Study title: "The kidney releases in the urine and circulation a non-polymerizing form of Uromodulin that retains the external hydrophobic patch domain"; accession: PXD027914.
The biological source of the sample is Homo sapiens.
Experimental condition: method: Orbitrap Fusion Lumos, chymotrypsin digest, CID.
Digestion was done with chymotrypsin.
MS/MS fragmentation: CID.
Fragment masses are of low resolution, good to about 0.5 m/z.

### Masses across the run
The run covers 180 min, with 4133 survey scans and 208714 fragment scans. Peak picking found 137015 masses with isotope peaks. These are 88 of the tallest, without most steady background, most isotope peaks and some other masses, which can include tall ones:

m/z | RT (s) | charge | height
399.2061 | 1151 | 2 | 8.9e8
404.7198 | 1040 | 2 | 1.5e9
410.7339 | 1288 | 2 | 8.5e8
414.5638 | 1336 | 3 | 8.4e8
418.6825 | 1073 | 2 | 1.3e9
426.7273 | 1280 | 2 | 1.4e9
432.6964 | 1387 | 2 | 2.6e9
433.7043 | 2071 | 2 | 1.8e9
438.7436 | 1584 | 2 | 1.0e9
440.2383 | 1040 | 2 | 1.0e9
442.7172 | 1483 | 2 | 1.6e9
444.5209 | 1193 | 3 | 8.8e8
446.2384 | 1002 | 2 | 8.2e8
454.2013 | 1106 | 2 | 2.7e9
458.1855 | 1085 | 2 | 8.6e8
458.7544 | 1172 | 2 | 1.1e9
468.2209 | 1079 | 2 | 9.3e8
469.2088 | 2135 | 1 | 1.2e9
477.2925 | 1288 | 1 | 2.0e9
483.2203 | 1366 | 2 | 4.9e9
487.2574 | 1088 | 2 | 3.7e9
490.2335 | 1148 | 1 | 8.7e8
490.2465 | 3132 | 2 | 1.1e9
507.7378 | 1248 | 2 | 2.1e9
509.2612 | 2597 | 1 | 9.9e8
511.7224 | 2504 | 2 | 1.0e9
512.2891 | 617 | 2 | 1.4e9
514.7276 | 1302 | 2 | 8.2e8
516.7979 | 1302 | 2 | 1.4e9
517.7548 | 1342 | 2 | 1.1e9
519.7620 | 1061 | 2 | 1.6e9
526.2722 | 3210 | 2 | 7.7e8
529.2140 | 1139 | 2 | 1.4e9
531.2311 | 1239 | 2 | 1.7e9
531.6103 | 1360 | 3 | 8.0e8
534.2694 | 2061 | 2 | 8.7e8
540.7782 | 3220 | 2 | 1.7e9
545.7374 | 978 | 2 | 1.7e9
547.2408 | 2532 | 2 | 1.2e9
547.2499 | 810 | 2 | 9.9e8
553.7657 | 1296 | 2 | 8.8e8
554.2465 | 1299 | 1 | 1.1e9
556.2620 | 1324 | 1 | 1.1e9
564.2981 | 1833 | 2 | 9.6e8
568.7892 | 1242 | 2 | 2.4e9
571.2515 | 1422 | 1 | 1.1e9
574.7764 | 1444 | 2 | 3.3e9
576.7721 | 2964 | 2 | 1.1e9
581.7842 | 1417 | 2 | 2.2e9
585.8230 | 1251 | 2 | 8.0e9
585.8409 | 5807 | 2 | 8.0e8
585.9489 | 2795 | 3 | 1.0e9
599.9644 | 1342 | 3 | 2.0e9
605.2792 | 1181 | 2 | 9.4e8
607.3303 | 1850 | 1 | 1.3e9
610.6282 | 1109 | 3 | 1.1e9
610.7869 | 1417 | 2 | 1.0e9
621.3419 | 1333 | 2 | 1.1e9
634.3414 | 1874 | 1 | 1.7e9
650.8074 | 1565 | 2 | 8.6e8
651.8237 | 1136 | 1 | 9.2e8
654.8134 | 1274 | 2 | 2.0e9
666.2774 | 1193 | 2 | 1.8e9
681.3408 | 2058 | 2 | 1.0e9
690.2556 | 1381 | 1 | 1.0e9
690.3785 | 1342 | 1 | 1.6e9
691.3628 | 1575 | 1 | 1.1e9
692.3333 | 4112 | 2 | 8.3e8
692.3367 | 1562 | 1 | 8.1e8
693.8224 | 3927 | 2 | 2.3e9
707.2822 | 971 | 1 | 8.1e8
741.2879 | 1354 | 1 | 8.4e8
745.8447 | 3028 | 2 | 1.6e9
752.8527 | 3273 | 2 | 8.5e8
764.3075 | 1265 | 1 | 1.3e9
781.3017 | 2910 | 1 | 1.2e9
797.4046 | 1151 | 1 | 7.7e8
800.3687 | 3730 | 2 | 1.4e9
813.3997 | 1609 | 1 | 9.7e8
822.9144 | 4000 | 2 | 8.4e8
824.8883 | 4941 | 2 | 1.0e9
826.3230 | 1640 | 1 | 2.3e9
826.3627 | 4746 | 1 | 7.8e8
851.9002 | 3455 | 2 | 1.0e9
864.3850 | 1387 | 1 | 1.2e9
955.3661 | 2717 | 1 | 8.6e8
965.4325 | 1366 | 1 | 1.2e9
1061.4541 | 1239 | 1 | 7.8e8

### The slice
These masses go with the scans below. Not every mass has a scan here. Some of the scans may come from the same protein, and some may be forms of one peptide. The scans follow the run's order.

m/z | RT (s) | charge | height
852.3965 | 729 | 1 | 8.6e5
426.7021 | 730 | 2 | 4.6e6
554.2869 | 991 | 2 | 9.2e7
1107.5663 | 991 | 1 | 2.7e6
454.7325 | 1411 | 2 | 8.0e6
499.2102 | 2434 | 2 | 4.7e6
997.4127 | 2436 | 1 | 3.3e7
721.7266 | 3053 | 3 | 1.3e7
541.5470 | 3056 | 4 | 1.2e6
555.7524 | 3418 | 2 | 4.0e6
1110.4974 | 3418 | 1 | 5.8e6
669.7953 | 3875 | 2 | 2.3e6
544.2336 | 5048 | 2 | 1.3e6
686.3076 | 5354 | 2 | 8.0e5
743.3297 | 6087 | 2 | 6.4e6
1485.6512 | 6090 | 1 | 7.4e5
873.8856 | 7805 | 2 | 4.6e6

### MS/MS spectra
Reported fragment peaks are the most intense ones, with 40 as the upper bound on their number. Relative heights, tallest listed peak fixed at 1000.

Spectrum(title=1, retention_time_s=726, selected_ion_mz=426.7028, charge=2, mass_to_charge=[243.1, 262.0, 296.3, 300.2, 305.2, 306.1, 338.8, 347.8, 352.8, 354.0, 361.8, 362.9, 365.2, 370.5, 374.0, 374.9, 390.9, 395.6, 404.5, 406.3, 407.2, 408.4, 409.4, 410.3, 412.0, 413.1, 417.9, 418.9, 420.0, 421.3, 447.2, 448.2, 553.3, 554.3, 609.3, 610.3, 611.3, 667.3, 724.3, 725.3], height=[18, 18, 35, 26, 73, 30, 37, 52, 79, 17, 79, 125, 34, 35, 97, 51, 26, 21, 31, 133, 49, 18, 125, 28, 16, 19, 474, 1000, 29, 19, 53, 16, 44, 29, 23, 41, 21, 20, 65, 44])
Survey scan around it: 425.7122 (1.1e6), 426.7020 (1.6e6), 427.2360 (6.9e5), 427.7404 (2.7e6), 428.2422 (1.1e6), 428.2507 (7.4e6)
Peptide call: GAGGGFGSRS
Posterior probability: 99%
Other contenders: none in contention
From: Keratin, type II cytoskeletal 1 (KRT1, P04264) (or a close relative), a common contaminant
Annotated peaks: {"b4": 243.1, "b5": 300.2, "y8²⁺": 362.9, "b9²⁺": 374.0, "y4": 406.3, "y4 isotope": 407.2, "precursor-H2O²⁺": 417.9, "b6": 447.2, "b6 isotope": 448.2, "y5": 553.3, "y6": 610.3, "y6 isotope": 611.3, "y8": 724.3}

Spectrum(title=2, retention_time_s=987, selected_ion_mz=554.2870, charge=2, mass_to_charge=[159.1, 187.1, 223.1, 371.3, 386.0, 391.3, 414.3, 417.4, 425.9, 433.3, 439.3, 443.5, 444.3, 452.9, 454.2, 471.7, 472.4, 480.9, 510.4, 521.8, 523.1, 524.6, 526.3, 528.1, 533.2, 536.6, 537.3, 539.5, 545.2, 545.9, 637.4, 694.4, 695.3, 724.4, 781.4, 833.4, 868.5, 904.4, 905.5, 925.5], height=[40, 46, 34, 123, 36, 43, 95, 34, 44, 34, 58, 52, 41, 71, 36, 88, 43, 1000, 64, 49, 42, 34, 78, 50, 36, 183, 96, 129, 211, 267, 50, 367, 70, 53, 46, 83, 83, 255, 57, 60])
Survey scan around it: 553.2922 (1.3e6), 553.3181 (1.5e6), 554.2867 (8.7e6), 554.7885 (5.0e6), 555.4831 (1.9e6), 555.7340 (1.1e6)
Peptide call: SVARGGGRGSGF
Posterior probability: 99%
Other contenders: none in contention
From: Keratin, type II cytoskeletal 1 (KRT1, P04264) (or a close relative), a common contaminant
Annotated peaks: {"a2": 159.1, "b2": 187.1, "y2": 223.1, "b8²⁺": 371.3, "b4": 414.3, "y9²⁺": 425.9, "b5-NH3": 454.2, "b11²⁺": 471.7, "b6-H2O": 510.4, "precursor-H2O²⁺": 545.2, "y7": 637.4, "y8": 694.4, "y8 isotope": 695.3, "b8-NH3": 724.4, "b9-NH3": 781.4, "y9-NH3": 833.4, "b10-NH3": 868.5, "y10-NH3": 904.4, "y10-NH3 isotope": 905.5, "b11-NH3": 925.5}

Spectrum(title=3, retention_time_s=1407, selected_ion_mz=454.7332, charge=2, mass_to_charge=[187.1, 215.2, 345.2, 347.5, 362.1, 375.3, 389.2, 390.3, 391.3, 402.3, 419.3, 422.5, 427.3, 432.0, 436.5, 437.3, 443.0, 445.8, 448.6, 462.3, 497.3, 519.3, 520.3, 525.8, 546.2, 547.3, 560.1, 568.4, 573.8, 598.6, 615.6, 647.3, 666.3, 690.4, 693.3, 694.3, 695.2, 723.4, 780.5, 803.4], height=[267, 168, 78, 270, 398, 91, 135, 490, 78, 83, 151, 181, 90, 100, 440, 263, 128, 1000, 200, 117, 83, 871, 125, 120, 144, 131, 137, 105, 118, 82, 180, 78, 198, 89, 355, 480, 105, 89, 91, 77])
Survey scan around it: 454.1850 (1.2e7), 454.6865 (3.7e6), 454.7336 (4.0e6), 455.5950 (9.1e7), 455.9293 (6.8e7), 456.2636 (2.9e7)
Peptide call: GAGGFGSRSL
Posterior probability: 45%
Other contenders: AGGGFGSRSL, 20%
More than one peptide fits the precursor and some of the fragments.
Annotated peaks, assuming the first: {"a4": 215.2, "y7²⁺": 362.1, "y3": 375.3, "b5": 390.3, "b5 isotope": 391.3, "precursor-H2O²⁺": 445.8, "y4": 462.3, "y5": 519.3, "y5 isotope": 520.3, "y6": 666.3, "b8": 690.4, "y7": 723.4, "y8": 780.5}

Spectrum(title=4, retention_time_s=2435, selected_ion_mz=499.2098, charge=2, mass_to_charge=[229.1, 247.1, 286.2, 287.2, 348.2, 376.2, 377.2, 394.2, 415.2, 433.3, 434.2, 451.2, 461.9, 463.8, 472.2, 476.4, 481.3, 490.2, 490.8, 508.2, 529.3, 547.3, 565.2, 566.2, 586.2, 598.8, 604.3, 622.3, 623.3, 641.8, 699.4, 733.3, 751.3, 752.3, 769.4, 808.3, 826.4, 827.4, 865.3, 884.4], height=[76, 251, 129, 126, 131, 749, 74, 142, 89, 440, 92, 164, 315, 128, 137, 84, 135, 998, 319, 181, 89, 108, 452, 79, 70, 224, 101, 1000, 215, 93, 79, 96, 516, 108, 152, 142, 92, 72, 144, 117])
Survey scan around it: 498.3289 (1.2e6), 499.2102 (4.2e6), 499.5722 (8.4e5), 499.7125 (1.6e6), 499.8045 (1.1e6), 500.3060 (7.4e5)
Peptide call: GGGGFGGGGFGGGG
Posterior probability: 99%
Other contenders: none in contention
From: Keratin, type II cytoskeletal 1 (KRT1, P04264) (or a close relative), a common contaminant
Annotated peaks: {"y4": 247.1, "a5": 348.2, "b5": 376.2, "y5": 394.2, "b6-H2O": 415.2, "b6": 433.3, "b6 isotope": 434.2, "y6": 451.2, "b7-H2O": 472.2, "y7": 508.2, "b8-H2O": 529.3, "b8": 547.3, "y8": 565.2, "y8 isotope": 566.2, "b9-H2O": 586.2, "b9": 604.3, "y9": 622.3, "y9 isotope": 623.3, "b10-H2O": 733.3, "b10": 751.3, "b10 isotope": 752.3, "y10": 769.4, "b11": 808.3, "y11": 826.4, "b12": 865.3}

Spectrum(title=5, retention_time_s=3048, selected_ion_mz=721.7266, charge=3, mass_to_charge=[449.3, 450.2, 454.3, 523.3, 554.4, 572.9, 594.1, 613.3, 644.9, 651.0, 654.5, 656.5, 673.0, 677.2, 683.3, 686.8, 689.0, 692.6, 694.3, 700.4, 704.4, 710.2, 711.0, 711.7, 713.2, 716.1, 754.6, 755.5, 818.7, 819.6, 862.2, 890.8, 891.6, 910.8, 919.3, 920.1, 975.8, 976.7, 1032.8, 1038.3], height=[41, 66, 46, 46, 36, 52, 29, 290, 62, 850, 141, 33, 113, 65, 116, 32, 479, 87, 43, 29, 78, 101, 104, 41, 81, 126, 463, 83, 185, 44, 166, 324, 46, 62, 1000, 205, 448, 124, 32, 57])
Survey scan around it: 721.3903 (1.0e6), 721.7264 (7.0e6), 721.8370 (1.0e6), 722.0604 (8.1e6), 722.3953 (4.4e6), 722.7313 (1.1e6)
Peptide call: VNLGGSKSISISVARGGGRGSGF
Posterior probability: 99%
Other contenders: none in contention
From: Keratin, type II cytoskeletal 1 (KRT1, P04264) (or a close relative), a common contaminant
Annotated peaks: {"y5": 523.3, "y12²⁺": 554.4, "y21³⁺": 651.0, "y14²⁺": 654.5, "b7": 656.5, "y8-NH3": 677.2, "y22³⁺": 689.0, "y8": 694.3, "y15²⁺": 711.0, "precursor-H2O³⁺": 716.1, "y16²⁺": 754.6, "y17²⁺": 818.7, "y18²⁺": 862.2, "y19²⁺": 890.8, "y20²⁺": 919.3, "y21²⁺": 975.8, "y22²⁺": 1032.8}

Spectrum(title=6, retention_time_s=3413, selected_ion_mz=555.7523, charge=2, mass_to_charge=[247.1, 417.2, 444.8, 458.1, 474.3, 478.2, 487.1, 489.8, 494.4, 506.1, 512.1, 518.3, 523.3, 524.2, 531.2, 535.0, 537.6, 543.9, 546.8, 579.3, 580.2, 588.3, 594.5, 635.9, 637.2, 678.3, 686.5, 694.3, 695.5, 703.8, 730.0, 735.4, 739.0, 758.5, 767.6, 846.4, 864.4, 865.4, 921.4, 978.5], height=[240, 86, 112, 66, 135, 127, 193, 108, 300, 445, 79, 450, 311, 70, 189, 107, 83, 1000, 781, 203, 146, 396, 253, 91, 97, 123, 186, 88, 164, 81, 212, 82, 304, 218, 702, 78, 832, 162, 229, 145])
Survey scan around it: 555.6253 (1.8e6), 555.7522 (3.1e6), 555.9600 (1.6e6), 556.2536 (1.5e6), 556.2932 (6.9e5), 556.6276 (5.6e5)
Peptide call: FGGGGFGGGGIGGGG
Posterior probability: 90%
Other contenders: none in contention
Annotated peaks: {"y4": 247.1, "y6": 417.2, "y7": 474.3, "b6": 523.3, "b6 isotope": 524.2, "y8": 531.2, "precursor-H2O²⁺": 546.8, "y9": 588.3, "b8": 637.2, "b9": 694.3, "y10": 735.4, "b11-H2O": 846.4, "b11": 864.4, "b11 isotope": 865.4, "b12": 921.4, "b13": 978.5}

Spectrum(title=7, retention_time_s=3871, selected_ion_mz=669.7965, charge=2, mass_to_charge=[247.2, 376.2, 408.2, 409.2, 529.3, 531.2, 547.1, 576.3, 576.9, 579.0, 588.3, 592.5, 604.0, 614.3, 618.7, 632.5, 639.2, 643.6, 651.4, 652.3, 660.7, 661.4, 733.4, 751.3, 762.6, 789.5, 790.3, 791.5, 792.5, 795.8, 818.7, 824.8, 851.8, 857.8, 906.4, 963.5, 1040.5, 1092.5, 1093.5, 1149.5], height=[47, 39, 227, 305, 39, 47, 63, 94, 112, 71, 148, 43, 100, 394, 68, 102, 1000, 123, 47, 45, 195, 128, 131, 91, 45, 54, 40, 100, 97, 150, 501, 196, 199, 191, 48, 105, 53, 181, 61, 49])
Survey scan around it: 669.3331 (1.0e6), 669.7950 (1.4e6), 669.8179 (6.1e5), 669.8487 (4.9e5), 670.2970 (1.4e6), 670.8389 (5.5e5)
Against scan 6, this peptide measures about 228.09 Da heavier. Shared peaks include scan 6's y4, y8 and y9. Moved by the same mass: that scan's b6 to 751.3 (b10 here), b11 to 1092.5 (b15 here), b12 to 1149.5 (b16 here), y10 to 963.5 (y14 here).
Peptide call: GGGGFGGGGFGGGGIGGGG
Posterior probability: 90%
Other contenders: none in contention
From: Keratin, type II cytoskeletal 1 (KRT1, P04264) (or a close relative), a common contaminant
Annotated peaks: {"y4": 247.2, "b5": 376.2, "b8-H2O": 529.3, "y8": 531.2, "b8": 547.1, "a9": 576.3, "y9": 588.3, "precursor-H2O²⁺": 660.7, "b10-H2O": 733.4, "b10": 751.3, "y13": 906.4, "y14": 963.5, "b15": 1092.5, "b15 isotope": 1093.5, "b16": 1149.5}

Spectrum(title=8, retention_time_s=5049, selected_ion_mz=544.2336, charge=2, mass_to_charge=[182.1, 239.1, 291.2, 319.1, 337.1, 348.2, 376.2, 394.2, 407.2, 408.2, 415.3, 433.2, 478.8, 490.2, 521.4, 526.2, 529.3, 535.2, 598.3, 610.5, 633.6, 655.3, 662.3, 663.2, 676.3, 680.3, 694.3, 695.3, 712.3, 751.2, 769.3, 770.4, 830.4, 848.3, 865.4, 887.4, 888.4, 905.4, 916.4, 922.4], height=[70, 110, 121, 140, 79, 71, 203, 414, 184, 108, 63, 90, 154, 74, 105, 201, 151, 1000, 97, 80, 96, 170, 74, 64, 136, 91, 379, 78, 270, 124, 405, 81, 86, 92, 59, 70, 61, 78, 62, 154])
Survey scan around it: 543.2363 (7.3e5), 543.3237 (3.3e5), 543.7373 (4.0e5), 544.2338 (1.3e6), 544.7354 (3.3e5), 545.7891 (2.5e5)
Peptide call: GGGFGGGGFGGGFG
Posterior probability: 45%
Other contenders: GGGFGGGGFGGGGF, 25%; GGGGFGGGFGGGFG, 15%
More than one peptide fits the precursor and some of the fragments.
Annotated peaks, assuming the first: {"a4": 291.2, "b4": 319.1, "y4": 337.1, "a5": 348.2, "b5": 376.2, "y5": 394.2, "b6-H2O": 415.3, "b6": 433.2, "b7": 490.2, "b8-H2O": 529.3, "precursor-H2O²⁺": 535.2, "y7": 598.3, "y8": 655.3, "b9-H2O": 676.3, "b9": 694.3, "b9 isotope": 695.3, "y9": 712.3, "b10": 751.2, "y10": 769.3, "y10 isotope": 770.4, "b12": 865.4, "y11": 916.4}

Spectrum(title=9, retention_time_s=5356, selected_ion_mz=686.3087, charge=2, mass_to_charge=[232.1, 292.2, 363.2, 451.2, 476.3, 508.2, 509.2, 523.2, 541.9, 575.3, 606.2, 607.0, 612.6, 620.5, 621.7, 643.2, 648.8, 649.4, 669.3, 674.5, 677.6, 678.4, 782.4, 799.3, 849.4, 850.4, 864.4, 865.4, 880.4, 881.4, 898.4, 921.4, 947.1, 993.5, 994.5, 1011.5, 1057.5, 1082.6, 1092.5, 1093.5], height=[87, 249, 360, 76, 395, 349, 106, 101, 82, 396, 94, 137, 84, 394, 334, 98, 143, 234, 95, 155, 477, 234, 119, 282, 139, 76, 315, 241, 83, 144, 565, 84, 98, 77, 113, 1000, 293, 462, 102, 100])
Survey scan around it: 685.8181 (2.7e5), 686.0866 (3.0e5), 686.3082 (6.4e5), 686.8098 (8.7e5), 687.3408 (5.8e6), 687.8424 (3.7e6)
Compared with scan 6, the neutral mass is about 261.11 Da heavier. The peaks in common include scan 6's b6, b11 and b12. Shifted by that mass: scan 6's y4 to 508.2 (y7 here), y6 to 678.4 (y9 here), y9 to 849.4 (y12 here).
Peptide call: FGGGGFGGGGIGGGGFGG
Posterior probability: 85%
Other contenders: none in contention
Annotated peaks: {"y6": 451.2, "y7": 508.2, "y7 isotope": 509.2, "b6": 523.2, "precursor-H2O²⁺": 677.6, "y9": 678.4, "y12": 849.4, "y12 isotope": 850.4, "b11": 864.4, "b12": 921.4, "b15": 1092.5}

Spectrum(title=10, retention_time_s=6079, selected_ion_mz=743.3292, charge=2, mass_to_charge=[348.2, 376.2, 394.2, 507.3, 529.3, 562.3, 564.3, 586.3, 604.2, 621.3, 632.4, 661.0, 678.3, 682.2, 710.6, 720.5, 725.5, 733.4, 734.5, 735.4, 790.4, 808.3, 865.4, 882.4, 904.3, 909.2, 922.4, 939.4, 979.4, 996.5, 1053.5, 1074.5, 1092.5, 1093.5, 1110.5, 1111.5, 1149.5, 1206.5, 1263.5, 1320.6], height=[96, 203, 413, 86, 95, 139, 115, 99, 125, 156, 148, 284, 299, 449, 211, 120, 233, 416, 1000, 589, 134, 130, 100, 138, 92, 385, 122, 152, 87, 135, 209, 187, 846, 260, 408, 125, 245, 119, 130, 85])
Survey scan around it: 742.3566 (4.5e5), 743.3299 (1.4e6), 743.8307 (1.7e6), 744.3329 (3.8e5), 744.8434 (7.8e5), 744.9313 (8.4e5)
Against scan 7, the neutral mass is about 147.07 Da heavier. The peaks in common include that scan's b5, b15 and b16. Moved by the same mass: scan 7's y4 to 394.2 (y5 here), y8 to 678.3 (y9 here), y9 to 735.4 (y10 here), y13 to 1053.5 (y14 here), y14 to 1110.5 (y15 here).
Peptide call: GGGGFGGGGFGGGGIGGGGF
Posterior probability: 99%
Other contenders: none in contention
From: Keratin, type II cytoskeletal 1 (KRT1, P04264) (or a close relative), a common contaminant
Annotated peaks: {"a5": 348.2, "b5": 376.2, "y5": 394.2, "y6": 507.3, "b8-H2O": 529.3, "y7": 564.3, "b9-H2O": 586.3, "b9": 604.2, "y8": 621.3, "y9": 678.3, "b10-H2O": 733.4, "precursor-H2O²⁺": 734.5, "y10": 735.4, "b11-H2O": 790.4, "b11": 808.3, "b12": 865.4, "y11": 882.4, "b13-H2O": 904.3, "b13": 922.4, "y12": 939.4, "b14": 979.4, "y13": 996.5, "y14": 1053.5, "b15-H2O": 1074.5, "b15": 1092.5, "b15 isotope": 1093.5, "y15": 1110.5, "y15 isotope": 1111.5, "b16": 1149.5, "b17": 1206.5, "b18": 1263.5, "b19": 1320.6}

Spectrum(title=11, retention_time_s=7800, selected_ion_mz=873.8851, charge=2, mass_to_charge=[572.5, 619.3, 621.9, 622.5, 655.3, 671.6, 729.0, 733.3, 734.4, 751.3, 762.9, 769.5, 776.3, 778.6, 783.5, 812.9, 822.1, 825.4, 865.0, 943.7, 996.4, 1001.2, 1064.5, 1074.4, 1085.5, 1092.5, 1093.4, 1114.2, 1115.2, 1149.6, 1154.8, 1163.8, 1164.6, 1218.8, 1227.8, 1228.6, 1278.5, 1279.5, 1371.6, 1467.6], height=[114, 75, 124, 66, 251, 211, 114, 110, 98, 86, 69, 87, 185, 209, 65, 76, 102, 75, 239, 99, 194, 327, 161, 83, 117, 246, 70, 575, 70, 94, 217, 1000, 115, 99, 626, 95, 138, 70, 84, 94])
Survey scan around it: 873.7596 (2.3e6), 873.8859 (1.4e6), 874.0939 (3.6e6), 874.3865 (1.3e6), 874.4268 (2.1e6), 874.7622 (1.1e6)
Against scan 10, this peptide measures about 261.11 Da heavier. Recurring here: that scan's b15 and b16. Moved by the same mass: that scan's b17 to 1467.6 (b20 here), y5 to 655.3 (y8 here), y7 to 825.4 (y10 here), y10 to 996.4 (y13 here), y15 to 1371.6 (y18 here).
Peptide call: GGGGFGGGGFGGGGIGGGGFGGF
Posterior probability: 90%
Other contenders: none in contention
From: Keratin, type II cytoskeletal 1 (KRT1, P04264) (or a close relative), a common contaminant
Annotated peaks: {"y8": 655.3, "b10-H2O": 733.3, "b10": 751.3, "y10": 825.4, "precursor-H2O²⁺": 865.0, "y13": 996.4, "a15": 1064.5, "b15-H2O": 1074.4, "b15": 1092.5, "b15 isotope": 1093.4, "b16": 1149.6, "y18": 1371.6, "b20": 1467.6}

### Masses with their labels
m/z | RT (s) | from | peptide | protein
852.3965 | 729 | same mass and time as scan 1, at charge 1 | GAGGGFGSRS | KRT1 (or a close relative), a contaminant
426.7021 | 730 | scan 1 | GAGGGFGSRS | KRT1 (or a close relative), a contaminant
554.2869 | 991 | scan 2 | SVARGGGRGSGF | KRT1 (or a close relative), a contaminant
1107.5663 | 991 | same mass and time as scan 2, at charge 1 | SVARGGGRGSGF | KRT1 (or a close relative), a contaminant
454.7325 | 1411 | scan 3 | GAGGFGSRSL (only a guess) | -
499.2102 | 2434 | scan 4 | GGGGFGGGGFGGGG | KRT1 (or a close relative), a contaminant
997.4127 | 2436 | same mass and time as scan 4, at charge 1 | GGGGFGGGGFGGGG | KRT1 (or a close relative), a contaminant
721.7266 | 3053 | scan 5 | VNLGGSKSISISVARGGGRGSGF | KRT1 (or a close relative), a contaminant
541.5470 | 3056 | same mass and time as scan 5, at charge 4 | VNLGGSKSISISVARGGGRGSGF | KRT1 (or a close relative), a contaminant
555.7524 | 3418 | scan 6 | FGGGGFGGGGIGGGG | -
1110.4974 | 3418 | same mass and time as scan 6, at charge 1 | FGGGGFGGGGIGGGG | -
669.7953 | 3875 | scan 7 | GGGGFGGGGFGGGGIGGGG | KRT1 (or a close relative), a contaminant
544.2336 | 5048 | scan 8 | GGGFGGGGFGGGFG (only a guess) | -
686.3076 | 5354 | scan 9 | FGGGGFGGGGIGGGGFGG | -
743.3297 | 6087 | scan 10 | GGGGFGGGGFGGGGIGGGGF | KRT1 (or a close relative), a contaminant
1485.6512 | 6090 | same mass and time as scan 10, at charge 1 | GGGGFGGGGFGGGGIGGGGF | KRT1 (or a close relative), a contaminant
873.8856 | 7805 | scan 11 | GGGGFGGGGFGGGGIGGGGFGGF | KRT1 (or a close relative), a contaminant

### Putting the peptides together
- Scans 1, 2, 4, 5, 7, 10 and 11: 7 peptides of Keratin, type II cytoskeletal 1 (KRT1, P04264), a common contaminant. These scans cover residues 57-66, 68-90 and 95-122 of its 644 residues.